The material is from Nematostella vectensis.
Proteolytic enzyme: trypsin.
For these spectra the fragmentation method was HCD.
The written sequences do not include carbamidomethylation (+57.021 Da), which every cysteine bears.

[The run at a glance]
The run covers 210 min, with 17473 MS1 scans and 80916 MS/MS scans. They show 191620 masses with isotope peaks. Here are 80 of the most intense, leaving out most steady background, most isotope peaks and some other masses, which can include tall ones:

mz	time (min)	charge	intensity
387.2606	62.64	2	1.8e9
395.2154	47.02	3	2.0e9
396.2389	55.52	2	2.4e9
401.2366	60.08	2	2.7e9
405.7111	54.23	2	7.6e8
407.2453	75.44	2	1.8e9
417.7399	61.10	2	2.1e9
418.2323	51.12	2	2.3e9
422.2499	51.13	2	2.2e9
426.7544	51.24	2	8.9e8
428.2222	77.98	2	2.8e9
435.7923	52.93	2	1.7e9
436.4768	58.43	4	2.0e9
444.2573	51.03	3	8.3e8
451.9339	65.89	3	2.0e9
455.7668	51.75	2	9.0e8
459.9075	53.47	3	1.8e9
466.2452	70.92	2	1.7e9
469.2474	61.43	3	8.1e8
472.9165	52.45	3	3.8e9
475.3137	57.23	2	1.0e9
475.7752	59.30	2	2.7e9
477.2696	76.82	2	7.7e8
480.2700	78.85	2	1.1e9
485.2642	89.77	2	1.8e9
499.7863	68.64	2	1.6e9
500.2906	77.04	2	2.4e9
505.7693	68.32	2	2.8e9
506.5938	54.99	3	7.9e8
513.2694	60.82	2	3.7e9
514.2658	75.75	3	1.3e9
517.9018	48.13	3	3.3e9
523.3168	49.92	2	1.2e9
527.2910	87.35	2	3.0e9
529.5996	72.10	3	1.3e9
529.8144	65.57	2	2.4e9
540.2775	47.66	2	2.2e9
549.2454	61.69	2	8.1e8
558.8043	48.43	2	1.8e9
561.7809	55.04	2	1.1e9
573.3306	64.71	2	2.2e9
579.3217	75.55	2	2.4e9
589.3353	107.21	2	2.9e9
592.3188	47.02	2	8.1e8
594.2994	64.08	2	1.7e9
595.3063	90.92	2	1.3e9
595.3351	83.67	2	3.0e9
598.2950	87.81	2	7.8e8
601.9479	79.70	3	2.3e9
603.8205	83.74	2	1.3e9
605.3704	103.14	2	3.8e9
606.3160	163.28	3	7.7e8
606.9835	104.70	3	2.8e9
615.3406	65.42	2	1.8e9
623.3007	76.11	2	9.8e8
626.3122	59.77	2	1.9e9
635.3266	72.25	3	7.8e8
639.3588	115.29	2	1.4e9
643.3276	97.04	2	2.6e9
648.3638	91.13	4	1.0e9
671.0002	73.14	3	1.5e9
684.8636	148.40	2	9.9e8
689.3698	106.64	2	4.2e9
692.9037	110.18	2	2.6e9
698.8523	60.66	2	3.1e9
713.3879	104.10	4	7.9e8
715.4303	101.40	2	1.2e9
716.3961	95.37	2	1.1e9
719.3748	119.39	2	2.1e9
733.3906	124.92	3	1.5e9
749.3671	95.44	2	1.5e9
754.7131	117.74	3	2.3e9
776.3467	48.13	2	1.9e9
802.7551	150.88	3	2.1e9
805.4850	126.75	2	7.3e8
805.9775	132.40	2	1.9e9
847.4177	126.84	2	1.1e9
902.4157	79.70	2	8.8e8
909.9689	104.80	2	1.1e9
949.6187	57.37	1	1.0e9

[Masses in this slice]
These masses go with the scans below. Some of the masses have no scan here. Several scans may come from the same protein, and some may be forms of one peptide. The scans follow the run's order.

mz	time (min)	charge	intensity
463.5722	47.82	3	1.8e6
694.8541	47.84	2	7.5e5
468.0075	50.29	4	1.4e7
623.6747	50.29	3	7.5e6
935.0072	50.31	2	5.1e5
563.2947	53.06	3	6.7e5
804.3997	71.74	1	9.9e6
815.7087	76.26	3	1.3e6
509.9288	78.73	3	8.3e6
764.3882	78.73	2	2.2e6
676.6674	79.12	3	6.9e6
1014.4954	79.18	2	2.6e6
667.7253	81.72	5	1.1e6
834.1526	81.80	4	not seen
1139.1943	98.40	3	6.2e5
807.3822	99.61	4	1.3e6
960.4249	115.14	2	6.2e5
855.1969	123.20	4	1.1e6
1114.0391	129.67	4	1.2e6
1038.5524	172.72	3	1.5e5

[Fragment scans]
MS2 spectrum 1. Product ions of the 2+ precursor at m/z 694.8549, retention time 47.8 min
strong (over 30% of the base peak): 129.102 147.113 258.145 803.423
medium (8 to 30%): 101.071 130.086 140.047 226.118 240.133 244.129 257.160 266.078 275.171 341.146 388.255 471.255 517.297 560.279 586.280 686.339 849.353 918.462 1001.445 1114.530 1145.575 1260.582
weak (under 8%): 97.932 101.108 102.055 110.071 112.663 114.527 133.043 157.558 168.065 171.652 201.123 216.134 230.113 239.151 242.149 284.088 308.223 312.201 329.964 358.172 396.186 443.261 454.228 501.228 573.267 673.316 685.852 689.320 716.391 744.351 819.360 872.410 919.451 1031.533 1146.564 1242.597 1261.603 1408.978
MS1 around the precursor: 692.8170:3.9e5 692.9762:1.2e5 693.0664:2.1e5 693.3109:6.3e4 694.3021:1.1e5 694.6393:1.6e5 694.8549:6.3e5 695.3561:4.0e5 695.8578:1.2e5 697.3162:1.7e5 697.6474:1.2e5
What it could be:
1. QREEEISELQK, 90%
From: Coiled-coil domain-containing protein 77 (NEMVEDRAFT_v1g214804, A7SN36)
Labelled peaks: y1-H2O = 129.102, y2-NH3 = 258.145, y1 = 147.113, b8 = 1001.445, y2-H2O = 257.160, y2 = 275.171, y1-NH3 = 130.086, prec-NH3^2+ = 686.339, a1 = 101.071, y3 = 388.255, b9 = 1114.530, y4 = 517.297, immonium E = 102.055, prec-H2O^2+ = 685.852, b10 = 1242.597, b7 = 872.410, immonium K = 101.108, b8^2+ = 501.228

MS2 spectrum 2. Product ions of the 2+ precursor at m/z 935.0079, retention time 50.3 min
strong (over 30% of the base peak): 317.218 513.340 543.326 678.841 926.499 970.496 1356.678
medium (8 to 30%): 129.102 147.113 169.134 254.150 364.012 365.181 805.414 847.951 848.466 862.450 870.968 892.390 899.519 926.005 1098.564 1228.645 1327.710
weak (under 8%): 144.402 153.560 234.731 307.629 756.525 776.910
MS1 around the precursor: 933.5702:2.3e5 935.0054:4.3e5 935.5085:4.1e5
What it could be:
1. ATITRPNTDKEEPVGLK, 90%
From: Calponin-homology (CH) domain-containing protein (NEMVEDRAFT_v1g239614, A7RNL3)
Labelled peaks: y5 = 513.340, b9 = 970.496, y3 = 317.218, prec-NH3^2+ = 926.499, b12 = 1356.678, b5 = 543.326, b12^2+ = 678.841, y1 = 147.113, y1-H2O = 129.102, prec-H2O^2+ = 926.005, internal-PVG = 254.150, y10-NH3 = 1098.564, y8 = 899.519, b15^2+ = 805.414, b14^2+ = 776.910

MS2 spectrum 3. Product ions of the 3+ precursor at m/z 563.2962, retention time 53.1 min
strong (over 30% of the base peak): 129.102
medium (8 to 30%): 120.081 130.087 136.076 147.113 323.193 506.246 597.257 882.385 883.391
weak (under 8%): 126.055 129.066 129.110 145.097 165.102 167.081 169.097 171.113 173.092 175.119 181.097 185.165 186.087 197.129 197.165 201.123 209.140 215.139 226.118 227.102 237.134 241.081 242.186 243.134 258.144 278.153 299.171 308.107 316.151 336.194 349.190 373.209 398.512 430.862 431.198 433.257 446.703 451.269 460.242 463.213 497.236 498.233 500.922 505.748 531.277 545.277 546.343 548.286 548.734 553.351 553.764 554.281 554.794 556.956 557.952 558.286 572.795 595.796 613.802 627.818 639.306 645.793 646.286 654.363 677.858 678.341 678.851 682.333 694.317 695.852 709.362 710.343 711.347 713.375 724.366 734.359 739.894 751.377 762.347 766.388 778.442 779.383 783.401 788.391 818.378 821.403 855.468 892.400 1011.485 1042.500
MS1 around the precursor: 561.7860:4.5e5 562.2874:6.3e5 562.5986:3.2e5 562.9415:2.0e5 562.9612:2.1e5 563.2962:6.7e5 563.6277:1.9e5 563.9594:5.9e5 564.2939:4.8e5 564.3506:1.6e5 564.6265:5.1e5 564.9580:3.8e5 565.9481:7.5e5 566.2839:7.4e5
What it could be: no reliable match

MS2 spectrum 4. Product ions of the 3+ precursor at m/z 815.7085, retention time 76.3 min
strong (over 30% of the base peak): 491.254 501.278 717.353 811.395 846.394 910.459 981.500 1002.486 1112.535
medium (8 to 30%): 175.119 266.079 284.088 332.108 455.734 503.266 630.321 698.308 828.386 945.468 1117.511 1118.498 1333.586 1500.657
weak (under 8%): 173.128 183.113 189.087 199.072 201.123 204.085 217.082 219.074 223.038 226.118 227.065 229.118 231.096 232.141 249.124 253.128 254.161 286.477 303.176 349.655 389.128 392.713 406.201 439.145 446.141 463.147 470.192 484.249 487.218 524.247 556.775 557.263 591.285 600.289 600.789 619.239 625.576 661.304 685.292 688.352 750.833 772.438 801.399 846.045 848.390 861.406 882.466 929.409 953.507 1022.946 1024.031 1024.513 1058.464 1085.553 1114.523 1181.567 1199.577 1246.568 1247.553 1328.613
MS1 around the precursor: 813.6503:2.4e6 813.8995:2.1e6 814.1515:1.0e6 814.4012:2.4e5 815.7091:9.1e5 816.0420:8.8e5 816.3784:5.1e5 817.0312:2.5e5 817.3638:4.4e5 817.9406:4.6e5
What it could be:
1. RPGEEEIVAMSEDGVESEPTQR, 99%
From: Calponin-homology (CH) domain-containing protein (NEMVEDRAFT_v1g239614, A7RNL3)
Labelled peaks: y7 = 846.394, y4 = 501.278, b9 = 981.500, y6 = 717.353, b8 = 910.459, b7 = 811.395, b10 = 1112.535, y9 = 1002.486, b9^2+ = 491.254, y10 = 1117.511, y5 = 630.321, b8^2+ = 455.734, b6 = 698.308, y12 = 1333.586, y1 = 175.119, y7-H2O = 828.386, y8 = 945.468, b14 = 1500.657, internal-SED = 332.108, internal-SE = 217.082, b11 = 1199.577, internal-SE-H2O = 199.072, a9 = 953.507, b10^2+ = 556.775, y4-NH3 = 484.249, a8 = 882.466, internal-MSED = 463.147, internal-SEDG = 389.128, b2 = 254.161, b11-H2O = 1181.567, y2 = 303.176, b12 = 1328.613, internal-SE-CO = 189.087, b14^2+ = 750.833, internal-VE-CO = 201.123, b7^2+ = 406.201, b11^2+ isotope = 600.789, internal-VE = 229.118, b11-H2O^2+ = 591.285, b11^2+ = 600.289, b6^2+ = 349.655

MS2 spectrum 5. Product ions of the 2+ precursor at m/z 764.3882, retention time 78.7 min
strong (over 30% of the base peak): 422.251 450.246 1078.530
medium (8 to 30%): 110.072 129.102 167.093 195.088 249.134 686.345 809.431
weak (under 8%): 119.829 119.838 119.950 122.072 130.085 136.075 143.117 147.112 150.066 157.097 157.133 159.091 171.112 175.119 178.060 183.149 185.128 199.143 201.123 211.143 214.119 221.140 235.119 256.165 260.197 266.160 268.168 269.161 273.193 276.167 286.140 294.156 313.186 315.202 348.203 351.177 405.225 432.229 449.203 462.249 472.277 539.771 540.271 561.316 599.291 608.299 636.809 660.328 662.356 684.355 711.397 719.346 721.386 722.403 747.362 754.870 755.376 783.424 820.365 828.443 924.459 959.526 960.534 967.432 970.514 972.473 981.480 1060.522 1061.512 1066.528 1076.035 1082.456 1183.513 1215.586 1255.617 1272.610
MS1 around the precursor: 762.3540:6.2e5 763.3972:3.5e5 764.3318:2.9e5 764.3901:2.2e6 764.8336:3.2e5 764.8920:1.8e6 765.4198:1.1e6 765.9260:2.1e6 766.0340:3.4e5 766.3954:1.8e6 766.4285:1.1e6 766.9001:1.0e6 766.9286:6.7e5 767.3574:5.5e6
What it could be:
1. GVVGHPGDFTVWTR, 99%
From: Calponin-homology (CH) domain-containing protein (NEMVEDRAFT_v1g239614, A7RNL3)
Labelled peaks: y9 = 1078.530, b5 = 450.246, a5 = 422.251, immonium H = 110.072, internal-GH = 195.088, y6 = 809.431, a2 = 129.102, y12^2+ = 686.345, internal-GH-CO = 167.093, internal-VGH = 294.156, y10^2+ = 608.299, y11^2+ = 636.809, y10-H2O^2+ = 599.291, y11 = 1272.610, y8 = 981.480, y1 = 175.119, b2 = 157.097, y9^2+ isotope = 540.271, internal-HP = 235.119, y3 = 462.249, y9^2+ = 539.771, prec-H2O^2+ = 755.376, y10 = 1215.586, b5-H2O = 432.229, internal-VV = 199.143, y7 = 924.459, b8 = 719.346, b11 = 1066.528, y5 = 662.356, b3 = 256.165, y9-NH3 = 1061.512, y4 = 561.316, y9-H2O = 1060.522, y2 = 276.167, immonium W = 159.091, b4 = 313.186, internal-TV = 201.123

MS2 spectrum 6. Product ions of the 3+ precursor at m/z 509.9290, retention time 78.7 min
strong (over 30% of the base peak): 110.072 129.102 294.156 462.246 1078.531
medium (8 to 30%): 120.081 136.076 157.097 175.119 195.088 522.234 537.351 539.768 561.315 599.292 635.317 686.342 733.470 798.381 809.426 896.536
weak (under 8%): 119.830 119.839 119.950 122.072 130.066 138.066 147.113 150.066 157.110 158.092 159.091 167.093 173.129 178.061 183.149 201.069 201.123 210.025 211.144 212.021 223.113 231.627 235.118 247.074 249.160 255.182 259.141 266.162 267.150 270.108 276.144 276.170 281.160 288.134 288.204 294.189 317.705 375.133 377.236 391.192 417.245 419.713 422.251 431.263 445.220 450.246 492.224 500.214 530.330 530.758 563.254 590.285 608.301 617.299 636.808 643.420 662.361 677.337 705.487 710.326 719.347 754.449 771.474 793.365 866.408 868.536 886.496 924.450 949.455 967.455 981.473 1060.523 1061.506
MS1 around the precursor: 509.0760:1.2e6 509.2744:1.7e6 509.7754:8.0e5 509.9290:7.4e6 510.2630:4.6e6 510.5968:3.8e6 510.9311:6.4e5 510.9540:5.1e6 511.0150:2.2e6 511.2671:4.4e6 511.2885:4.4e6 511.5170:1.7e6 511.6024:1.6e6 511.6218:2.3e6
Same neutral mass as scan 5, in a different charge state and at about the same time. Shared peaks include that scan's y6, y7, y8, y9, y9^2+, y10^2+, y11^2+ and y12^2+.
What it could be:
1. GVVGHPGDFTVWTR, 99%
From: Calponin-homology (CH) domain-containing protein (NEMVEDRAFT_v1g239614, A7RNL3)
Labelled peaks: a2 = 129.102, y9 = 1078.531, immonium H = 110.072, y3 = 462.246, internal-VGH = 294.156, b2 = 157.097, internal-GH = 195.088, y1 = 175.119, y4 = 561.315, y12^2+ = 686.342, immonium F = 120.081, y10-H2O^2+ = 599.292, y9^2+ = 539.768, y6 = 809.426, y5 = 662.361, y10^2+ = 608.301, internal-GH-CO = 167.093, y8 = 981.473, immonium W = 159.091, y2 = 276.170, b10-H2O = 949.455, b5 = 450.246, internal-TV-CO = 173.129, y3-NH3^2+ = 223.113, y9-H2O = 1060.523, b9 = 866.408, internal-HP = 235.118, b13^2+ = 677.337, b10 = 967.455, internal-PGD = 270.108, y11^2+ = 636.808, y2-NH3 = 259.141, b8 = 719.347, a5 = 422.251, y9-NH3 = 1061.506, internal-TV = 201.123, y1-NH3 = 158.092, y3^2+ = 231.627, y3-NH3 = 445.220, y4^2+ = 281.160, y7 = 924.450, y9-H2O^2+ = 530.758, internal-WT = 288.134, y1-H2O = 157.110

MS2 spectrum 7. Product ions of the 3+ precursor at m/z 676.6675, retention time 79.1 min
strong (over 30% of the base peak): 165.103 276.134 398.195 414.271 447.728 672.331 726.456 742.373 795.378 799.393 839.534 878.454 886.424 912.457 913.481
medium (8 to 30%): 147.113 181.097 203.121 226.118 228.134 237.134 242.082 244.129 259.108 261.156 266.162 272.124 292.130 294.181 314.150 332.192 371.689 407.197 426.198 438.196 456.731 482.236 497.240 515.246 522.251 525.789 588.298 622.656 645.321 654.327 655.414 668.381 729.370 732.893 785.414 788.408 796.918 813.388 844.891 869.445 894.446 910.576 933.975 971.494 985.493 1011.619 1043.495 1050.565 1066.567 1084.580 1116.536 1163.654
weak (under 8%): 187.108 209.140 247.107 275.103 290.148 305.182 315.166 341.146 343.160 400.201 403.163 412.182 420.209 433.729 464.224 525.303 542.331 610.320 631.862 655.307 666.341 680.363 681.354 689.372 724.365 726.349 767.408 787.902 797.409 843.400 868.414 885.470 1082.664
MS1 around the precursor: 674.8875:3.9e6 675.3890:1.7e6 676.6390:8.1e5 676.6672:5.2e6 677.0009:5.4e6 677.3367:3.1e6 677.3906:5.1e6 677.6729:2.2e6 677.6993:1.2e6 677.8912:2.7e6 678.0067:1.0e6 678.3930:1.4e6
What it could be:
1. HVTGSPFSVMVSGPGPADASK, 99%
From: Calponin-homology (CH) domain-containing protein (NEMVEDRAFT_v1g239614, A7RNL3)
Labelled peaks: y10 = 886.424, y8 = 742.373, b8-H2O = 795.378, y9 = 799.393, b9 = 912.457, b9-H2O^2+ = 447.728, b8-H2O^2+ = 398.195, b8 = 813.388, b10 = 1043.495, y6 = 588.298, y11 = 985.493, b5 = 482.236, y8^2+ = 371.689, y7 = 645.321, internal-GPA = 226.118, b8^2+ = 407.197, y1 = 147.113, b9-H2O = 894.446, y12 = 1116.536, internal-PGPAD = 438.196, b9^2+ = 456.731, b2 = 237.134, internal-VSG = 244.129, b10^2+ = 522.251, b6^2+ = 290.148, b5-H2O = 464.224, internal-TGSP = 343.160, a2 = 209.140, y8-H2O = 724.365, y9^2+ = 400.201, y3 = 305.182, b7 = 726.349, internal-GPAD = 341.146, y10-H2O = 868.414, y4 = 420.209

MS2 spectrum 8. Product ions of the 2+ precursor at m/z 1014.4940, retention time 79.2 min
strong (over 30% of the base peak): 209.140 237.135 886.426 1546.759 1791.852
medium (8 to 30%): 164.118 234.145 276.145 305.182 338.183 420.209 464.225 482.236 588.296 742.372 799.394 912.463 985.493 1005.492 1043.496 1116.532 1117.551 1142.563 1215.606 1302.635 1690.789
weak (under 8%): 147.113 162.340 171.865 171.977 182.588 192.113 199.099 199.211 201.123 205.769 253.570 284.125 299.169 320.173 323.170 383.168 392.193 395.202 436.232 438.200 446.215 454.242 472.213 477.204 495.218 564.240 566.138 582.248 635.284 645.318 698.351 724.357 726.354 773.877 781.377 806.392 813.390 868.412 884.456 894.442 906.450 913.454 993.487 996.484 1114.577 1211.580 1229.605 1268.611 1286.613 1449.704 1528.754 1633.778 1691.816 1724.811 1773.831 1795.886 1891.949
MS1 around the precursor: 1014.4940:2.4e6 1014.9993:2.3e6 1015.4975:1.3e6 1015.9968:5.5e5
The same neutral mass as scan 7, in a different charge state and at about the same time. The peaks in common include scan 7's y4, y6, y7, y8, y9, y10, y11 and y12.
What it could be:
1. HVTGSPFSVMVSGPGPADASK, 99%
From: Calponin-homology (CH) domain-containing protein (NEMVEDRAFT_v1g239614, A7RNL3)
Labelled peaks: b2 = 237.135, a2 = 209.140, y10 = 886.426, y19 = 1791.852, y16 = 1546.759, y9 = 799.394, b5 = 482.236, y12 = 1116.532, y8 = 742.372, b5-H2O = 464.225, prec-H2O^2+ = 1005.492, y3 = 305.182, b11 = 1142.563, y11 = 985.493, b10 = 1043.496, y6 = 588.296, b9 = 912.463, y4 = 420.209, b3 = 338.183, y18 = 1690.789, y2 = 234.145, y14 = 1302.635, y13 = 1215.606, b12 = 1229.605, b9-H2O = 894.442, internal-PGPAD = 438.200, a5 = 454.242, b13 = 1286.613, y10-H2O = 868.412, b8 = 813.390, b7 = 726.354, y7 = 645.318, b12-H2O = 1211.580, y1 = 147.113, y19-H2O = 1773.831, b13-H2O = 1268.611, y17 = 1633.778, b4 = 395.202, y9-H2O = 781.377, a9 = 884.456, internal-PGPA = 323.170, internal-PAD = 284.125, y15 = 1449.704, internal-VT = 201.123, y16-H2O = 1528.754, y16^2+ = 773.877, a11 = 1114.577, y8-H2O = 724.357, b3-H2O = 320.173

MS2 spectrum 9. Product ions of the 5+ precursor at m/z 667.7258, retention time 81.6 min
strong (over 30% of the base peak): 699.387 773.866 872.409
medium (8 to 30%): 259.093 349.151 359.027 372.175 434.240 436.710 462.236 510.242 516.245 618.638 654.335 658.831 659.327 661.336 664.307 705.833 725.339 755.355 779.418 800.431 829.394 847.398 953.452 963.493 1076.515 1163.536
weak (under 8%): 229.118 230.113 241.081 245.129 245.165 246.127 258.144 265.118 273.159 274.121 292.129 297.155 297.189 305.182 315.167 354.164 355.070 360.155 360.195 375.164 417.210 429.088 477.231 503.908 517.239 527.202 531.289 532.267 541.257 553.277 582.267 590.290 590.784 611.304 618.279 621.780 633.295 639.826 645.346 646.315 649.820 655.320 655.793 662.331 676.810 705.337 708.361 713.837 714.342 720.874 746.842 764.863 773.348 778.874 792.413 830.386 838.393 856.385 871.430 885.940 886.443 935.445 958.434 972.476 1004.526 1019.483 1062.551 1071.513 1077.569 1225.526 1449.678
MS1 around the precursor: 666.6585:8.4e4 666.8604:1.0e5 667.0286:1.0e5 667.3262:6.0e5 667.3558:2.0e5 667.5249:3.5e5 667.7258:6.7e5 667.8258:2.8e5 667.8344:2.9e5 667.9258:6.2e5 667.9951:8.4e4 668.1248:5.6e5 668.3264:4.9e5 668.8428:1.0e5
What it could be:
1. FAGQHIPDSPYNVTIFPPSGHLQHSEGDASK picked at isotope +1, 90%
From: Calponin-homology (CH) domain-containing protein (NEMVEDRAFT_v1g239614, A7RNL3)
Labelled peaks: y15^2+ = 773.866, y14^2+ = 725.339, y15^3+ = 516.245, y16^2+ = 847.398, b6 = 654.335, b14-H2O^2+ = 755.355, b12^2+ = 664.307, b9 = 953.452, b13-NH3^2+ isotope = 705.833, internal-NVT-H2O = 297.155, y15-H2O^2+ = 764.863, b13^2+ isotope = 714.342, b13-NH3^2+ = 705.337, y5 = 477.231, internal-PYN = 375.164, b13^2+ = 713.837, y3 = 305.182, b16-NH3^2+ isotope = 886.443, y16-H2O^2+ = 838.393, b9-H2O = 935.445, y13^2+ = 676.810, y14 = 1449.678, b5 = 541.257, internal-NVT = 315.167, b16-NH3^2+ = 885.940, b10-NH3^2+ = 517.239, y5-H2O^2+ = 230.113, b12-NH3^2+ = 655.793, y10 = 1071.513, y9 = 958.434, y12^2+ = 633.295

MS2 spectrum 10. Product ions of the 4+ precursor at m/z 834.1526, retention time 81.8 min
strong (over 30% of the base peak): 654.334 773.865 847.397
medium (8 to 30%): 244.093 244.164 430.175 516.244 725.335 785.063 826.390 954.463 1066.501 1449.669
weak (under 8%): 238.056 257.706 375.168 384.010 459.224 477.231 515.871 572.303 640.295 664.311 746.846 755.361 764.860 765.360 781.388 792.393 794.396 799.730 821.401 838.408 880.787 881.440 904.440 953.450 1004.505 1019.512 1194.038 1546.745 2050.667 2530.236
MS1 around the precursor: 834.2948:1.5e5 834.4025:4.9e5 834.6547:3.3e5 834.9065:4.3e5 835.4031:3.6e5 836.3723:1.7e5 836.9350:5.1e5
What it could be:
1. FAGQHIPDSPYNVTIFPPSGHLQHSEGDASK, 90%
From: Calponin-homology (CH) domain-containing protein (NEMVEDRAFT_v1g239614, A7RNL3)
Labelled peaks: y15^2+ = 773.865, y16^2+ = 847.397, b6 = 654.334, y18^2+ = 954.463, y14^2+ = 725.335, y14 = 1449.669, y15^3+ = 516.244, internal-GDA = 244.093, b14-H2O^2+ = 755.361, y15-NH3^2+ = 765.360, y15-H2O^2+ = 764.860, y5 = 477.231, y5-H2O = 459.224, y22^3+ = 794.396, y16-H2O^2+ = 838.408, y15 = 1546.745, b12^2+ = 664.311, b9 = 953.450, internal-PYN = 375.168

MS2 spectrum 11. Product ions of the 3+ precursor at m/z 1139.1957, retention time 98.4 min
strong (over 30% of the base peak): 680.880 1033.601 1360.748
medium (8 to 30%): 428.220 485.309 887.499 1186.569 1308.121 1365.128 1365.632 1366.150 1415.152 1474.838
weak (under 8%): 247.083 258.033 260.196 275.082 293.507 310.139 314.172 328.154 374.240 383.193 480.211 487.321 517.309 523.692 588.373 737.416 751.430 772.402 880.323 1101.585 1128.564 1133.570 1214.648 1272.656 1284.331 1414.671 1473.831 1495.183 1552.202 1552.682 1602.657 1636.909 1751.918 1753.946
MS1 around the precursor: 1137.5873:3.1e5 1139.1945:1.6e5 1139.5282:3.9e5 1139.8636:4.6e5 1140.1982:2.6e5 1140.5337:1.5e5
What it could be:
1. AEINCVDNEDGTCSVDYLPTEPGKYTINIK, 99%
From: Calponin-homology (CH) domain-containing protein (NEMVEDRAFT_v1g239614, A7RNL3)
Labelled peaks: y12 = 1360.748, y9 = 1033.601, y12^2+ = 680.880, y24^2+ isotope = 1365.632, y24^2+ = 1365.128, y13 isotope = 1474.838, b4 = 428.220, y3 = 374.240, b3 = 314.172, y25^2+ = 1414.671, y9^2+ = 517.309, internal-NC = 275.082, y20^2+ = 1128.564, y14 = 1636.909, y6 = 751.430, y13^2+ = 737.416, y13 = 1473.831, y4 = 487.321, y5 = 588.373, y15 = 1751.918, y2 = 260.196

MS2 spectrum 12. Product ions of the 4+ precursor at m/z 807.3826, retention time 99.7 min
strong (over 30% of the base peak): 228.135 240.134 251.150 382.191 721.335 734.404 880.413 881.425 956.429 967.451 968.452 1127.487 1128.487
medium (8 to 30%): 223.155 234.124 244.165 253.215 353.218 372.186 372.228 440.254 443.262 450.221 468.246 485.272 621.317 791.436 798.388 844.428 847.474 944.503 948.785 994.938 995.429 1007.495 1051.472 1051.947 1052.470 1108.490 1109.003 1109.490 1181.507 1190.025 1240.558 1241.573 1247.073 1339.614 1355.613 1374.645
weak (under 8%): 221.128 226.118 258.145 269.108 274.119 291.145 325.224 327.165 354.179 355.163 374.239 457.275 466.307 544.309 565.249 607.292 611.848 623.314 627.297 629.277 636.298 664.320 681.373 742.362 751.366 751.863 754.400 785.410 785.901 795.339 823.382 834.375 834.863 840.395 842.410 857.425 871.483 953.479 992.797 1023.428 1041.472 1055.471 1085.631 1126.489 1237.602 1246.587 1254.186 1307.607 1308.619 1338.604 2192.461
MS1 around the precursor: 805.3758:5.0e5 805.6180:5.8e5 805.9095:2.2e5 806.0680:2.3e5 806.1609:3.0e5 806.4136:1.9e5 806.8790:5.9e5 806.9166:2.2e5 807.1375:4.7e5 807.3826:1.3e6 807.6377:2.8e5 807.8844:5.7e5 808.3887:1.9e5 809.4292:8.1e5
What it could be:
1. IHMPAALIYN(deam)LCDDKYNWYYHTAPQK, 85%
2. IHMPAALIYNLCDDKYN(deam)WYYHTAPQK, 5%
3. IHMPAALIYNLCDDKYNWYYHTAPQK picked at isotope +1, 5%
From: Glucose-methanol-choline oxidoreductase N-terminal domain-containing protein (NEMVEDRAFT_v1g112320, A7SBK1)
Labelled peaks for the leading candidate: b2 = 251.150, internal-PAA = 240.134, b3 = 382.191, b7 = 734.404, y3 = 372.228, y19^2+ = 1247.073, internal-PAAL = 353.218, y17^2+ = 1109.003, y7 = 844.428, b6 = 621.317, b8 = 847.474, y18-H2O^2+ = 1181.507, y22^2+ = 1374.645, y15^2+ = 994.938, y16^2+ = 1051.472, y4 = 443.262, y8 = 1007.495, a2 = 223.155, y6 = 681.373, y5 = 544.309, y10 isotope = 1308.619, y24^3+ = 992.797, y2-NH3 = 258.145, y10 = 1307.607

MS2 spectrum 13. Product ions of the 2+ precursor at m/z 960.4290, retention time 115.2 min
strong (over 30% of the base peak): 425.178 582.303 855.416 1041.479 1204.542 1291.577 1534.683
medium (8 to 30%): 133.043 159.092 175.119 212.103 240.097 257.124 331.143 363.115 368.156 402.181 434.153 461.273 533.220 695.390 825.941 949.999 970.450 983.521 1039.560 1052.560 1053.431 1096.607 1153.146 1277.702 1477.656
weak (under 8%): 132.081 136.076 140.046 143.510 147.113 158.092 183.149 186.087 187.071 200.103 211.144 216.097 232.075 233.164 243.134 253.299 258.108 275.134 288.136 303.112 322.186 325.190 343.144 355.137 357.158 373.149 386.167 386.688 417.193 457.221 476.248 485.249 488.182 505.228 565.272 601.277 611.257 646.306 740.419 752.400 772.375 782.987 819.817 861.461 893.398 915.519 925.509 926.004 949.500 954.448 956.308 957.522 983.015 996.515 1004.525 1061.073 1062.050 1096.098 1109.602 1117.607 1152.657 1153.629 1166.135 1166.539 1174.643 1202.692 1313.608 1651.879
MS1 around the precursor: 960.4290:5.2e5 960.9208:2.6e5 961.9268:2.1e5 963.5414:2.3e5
What it could be:
1. EGAQGWSYADCLPYFR, 90%
From: Glucose-methanol-choline oxidoreductase N-terminal domain-containing protein (NEMVEDRAFT_v1g112320, A7SBK1)
Labelled peaks: y4 = 582.303, y10 = 1291.577, y9 = 1204.542, y12 = 1534.683, y8 = 1041.479, y6 = 855.416, b5-H2O = 425.178, y7 = 970.450, y11 = 1477.656, immonium W = 159.092, internal-GAQ = 257.124, y1 = 175.119, b4-H2O = 368.156, internal-GWS = 331.143, immonium C(cam) = 133.043, b3-H2O = 240.097, y5 = 695.390, internal-AQ = 200.103, b2 = 187.071, internal-QG = 186.087, internal-LP-CO = 183.149, b6-H2O = 611.257, y2 = 322.186, immonium Y = 136.076, b3 = 258.108, y3 = 485.249, y4-NH3 = 565.272, y1-NH3 = 158.092, internal-LP = 211.144, b4 = 386.167

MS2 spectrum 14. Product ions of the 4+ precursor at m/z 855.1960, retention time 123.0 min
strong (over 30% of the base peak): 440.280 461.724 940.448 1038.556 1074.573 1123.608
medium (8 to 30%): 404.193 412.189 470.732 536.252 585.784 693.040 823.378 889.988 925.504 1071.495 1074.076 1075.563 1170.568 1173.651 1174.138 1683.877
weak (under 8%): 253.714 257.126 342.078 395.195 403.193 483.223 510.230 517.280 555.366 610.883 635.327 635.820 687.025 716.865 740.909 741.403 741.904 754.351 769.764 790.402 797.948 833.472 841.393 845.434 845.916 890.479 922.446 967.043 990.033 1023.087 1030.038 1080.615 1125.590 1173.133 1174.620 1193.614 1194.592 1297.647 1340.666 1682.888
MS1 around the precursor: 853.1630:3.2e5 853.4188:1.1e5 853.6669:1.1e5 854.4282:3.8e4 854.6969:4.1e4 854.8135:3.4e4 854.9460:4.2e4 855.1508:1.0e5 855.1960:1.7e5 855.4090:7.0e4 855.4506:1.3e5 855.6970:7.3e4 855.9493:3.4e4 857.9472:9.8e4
What it could be:
1. HIDGSPFSVMVVAPEANAIGRPCGVGLEIPGLR picked at isotope +2, 90%
From: Calponin-homology (CH) domain-containing protein (NEMVEDRAFT_v1g239614, A7RNL3)
Labelled peaks: y20^2+ = 1038.556, y21^2+ isotope = 1074.573, b9 = 940.448, y22^2+ = 1123.608, b9-H2O^2+ = 461.724, y21^2+ = 1074.076, b10 = 1071.495, b11^2+ = 585.784, b10^2+ = 536.252, b8-H2O = 823.378, b9^2+ = 470.732, y18^2+ = 925.504, b11 = 1170.568, b8-H2O^2+ = 412.189, y17^2+ = 889.988, b5 = 510.230, b13 = 1340.666, b9-H2O = 922.446, y23^2+ = 1173.133, b8 = 841.393, internal-ANA = 257.126, y14^2+ = 740.909, b12^2+ = 635.327, b7 = 754.351, y20-NH3^2+ = 1030.038, b23-H2O^2+ = 1194.592, y5 = 555.366, y19^2+ = 990.033, internal-PEANA = 483.223

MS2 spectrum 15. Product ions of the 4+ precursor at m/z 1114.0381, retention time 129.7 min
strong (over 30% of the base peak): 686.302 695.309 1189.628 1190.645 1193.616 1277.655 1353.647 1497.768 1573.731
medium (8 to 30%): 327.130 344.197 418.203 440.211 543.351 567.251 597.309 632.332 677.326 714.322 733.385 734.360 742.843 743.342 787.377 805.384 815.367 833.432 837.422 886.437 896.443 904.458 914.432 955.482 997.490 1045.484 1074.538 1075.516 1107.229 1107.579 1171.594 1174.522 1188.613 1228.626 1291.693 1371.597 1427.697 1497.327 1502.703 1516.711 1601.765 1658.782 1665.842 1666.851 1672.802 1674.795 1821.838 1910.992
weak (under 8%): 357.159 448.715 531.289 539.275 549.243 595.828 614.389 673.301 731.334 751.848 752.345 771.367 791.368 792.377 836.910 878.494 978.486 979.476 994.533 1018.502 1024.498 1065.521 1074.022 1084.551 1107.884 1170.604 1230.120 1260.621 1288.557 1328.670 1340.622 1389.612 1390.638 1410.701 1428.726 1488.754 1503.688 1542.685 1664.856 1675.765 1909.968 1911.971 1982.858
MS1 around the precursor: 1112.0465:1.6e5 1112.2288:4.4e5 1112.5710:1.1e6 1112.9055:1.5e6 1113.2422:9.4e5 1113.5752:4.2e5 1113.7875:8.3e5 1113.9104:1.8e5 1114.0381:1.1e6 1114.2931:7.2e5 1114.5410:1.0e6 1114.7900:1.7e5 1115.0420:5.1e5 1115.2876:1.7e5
What it could be: none found

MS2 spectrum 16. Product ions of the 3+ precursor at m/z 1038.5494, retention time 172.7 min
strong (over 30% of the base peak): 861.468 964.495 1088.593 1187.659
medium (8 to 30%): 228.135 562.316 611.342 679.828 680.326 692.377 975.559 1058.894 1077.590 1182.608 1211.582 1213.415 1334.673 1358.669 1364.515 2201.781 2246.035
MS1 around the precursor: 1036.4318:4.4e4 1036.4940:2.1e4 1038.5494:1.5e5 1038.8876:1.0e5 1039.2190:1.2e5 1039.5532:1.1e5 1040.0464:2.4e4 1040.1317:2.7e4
What it could be:
1. VLLCGPPNMTQFLLDNLVNLGLESSQIK, 60%
From: Oxidoreductase NAD-binding domain-containing protein 1 (NEMVEDRAFT_v1g232587, A7S220), if the peptide is right
Labelled peaks: y8 = 861.468, y10 = 1088.593, y11 = 1187.659, y5 = 562.316, b11 = 1211.582, b12 = 1358.669, internal-NL = 228.135

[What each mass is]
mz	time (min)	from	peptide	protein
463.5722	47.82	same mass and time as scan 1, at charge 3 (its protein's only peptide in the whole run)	QREEEISELQK	Coiled-coil domain-containing protein 77 (A7SN36) (rests on one peptide)
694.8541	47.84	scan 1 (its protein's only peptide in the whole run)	QREEEISELQK	Coiled-coil domain-containing protein 77 (A7SN36) (rests on one peptide)
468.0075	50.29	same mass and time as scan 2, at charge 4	ATITRPNTDKEEPVGLK	Calponin-homology (CH) domain-containing protein (A7RNL3)
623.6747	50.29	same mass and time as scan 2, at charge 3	ATITRPNTDKEEPVGLK	Calponin-homology (CH) domain-containing protein (A7RNL3)
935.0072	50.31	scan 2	ATITRPNTDKEEPVGLK	Calponin-homology (CH) domain-containing protein (A7RNL3)
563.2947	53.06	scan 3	no label	-
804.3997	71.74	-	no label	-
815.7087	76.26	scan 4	RPGEEEIVAMSEDGVESEPTQR	Calponin-homology (CH) domain-containing protein (A7RNL3)
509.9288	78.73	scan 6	GVVGHPGDFTVWTR	Calponin-homology (CH) domain-containing protein (A7RNL3)
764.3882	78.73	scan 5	GVVGHPGDFTVWTR	Calponin-homology (CH) domain-containing protein (A7RNL3)
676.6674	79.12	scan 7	HVTGSPFSVMVSGPGPADASK	Calponin-homology (CH) domain-containing protein (A7RNL3)
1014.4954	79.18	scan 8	HVTGSPFSVMVSGPGPADASK	Calponin-homology (CH) domain-containing protein (A7RNL3)
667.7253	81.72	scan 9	FAGQHIPDSPYNVTIFPPSGHLQHSEGDASK picked at isotope +1	Calponin-homology (CH) domain-containing protein (A7RNL3)
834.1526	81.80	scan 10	FAGQHIPDSPYNVTIFPPSGHLQHSEGDASK	Calponin-homology (CH) domain-containing protein (A7RNL3)
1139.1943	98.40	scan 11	AEINCVDNEDGTCSVDYLPTEPGKYTINIK	Calponin-homology (CH) domain-containing protein (A7RNL3)
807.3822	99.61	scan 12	IHMPAALIYN(deam)LCDDKYNWYYHTAPQK (modification uncertain)	Glucose-methanol-choline oxidoreductase N-terminal domain-containing protein (A7SBK1)
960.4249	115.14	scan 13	EGAQGWSYADCLPYFR	Glucose-methanol-choline oxidoreductase N-terminal domain-containing protein (A7SBK1)
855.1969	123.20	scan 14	HIDGSPFSVMVVAPEANAIGRPCGVGLEIPGLR picked at isotope +2	Calponin-homology (CH) domain-containing protein (A7RNL3)
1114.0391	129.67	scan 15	no label	-
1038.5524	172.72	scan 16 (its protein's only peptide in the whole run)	VLLCGPPNMTQFLLDNLVNLGLESSQIK (uncertain)	Oxidoreductase NAD-binding domain-containing protein 1 (A7S220), if the peptide is right (rests on one peptide)

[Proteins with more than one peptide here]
- Scans 2, 4, 5, 6, 7, 8, 9, 10, 11 and 14: 7 peptides of Calponin-homology (CH) domain-containing protein (NEMVEDRAFT_v1g239614, A7RNL3). These scans cover residues 2363-2379, 2675-2707, 2762-2782, 2823-2852, 2869-2890, 3000-3013 and 3250-3280 of its 3367 residues.
- Scans 12 and 13: 2 peptides of Glucose-methanol-choline oxidoreductase N-terminal domain-containing protein (NEMVEDRAFT_v1g112320, A7SBK1). These scans cover residues 53-78 and 118-133 of its 537 residues.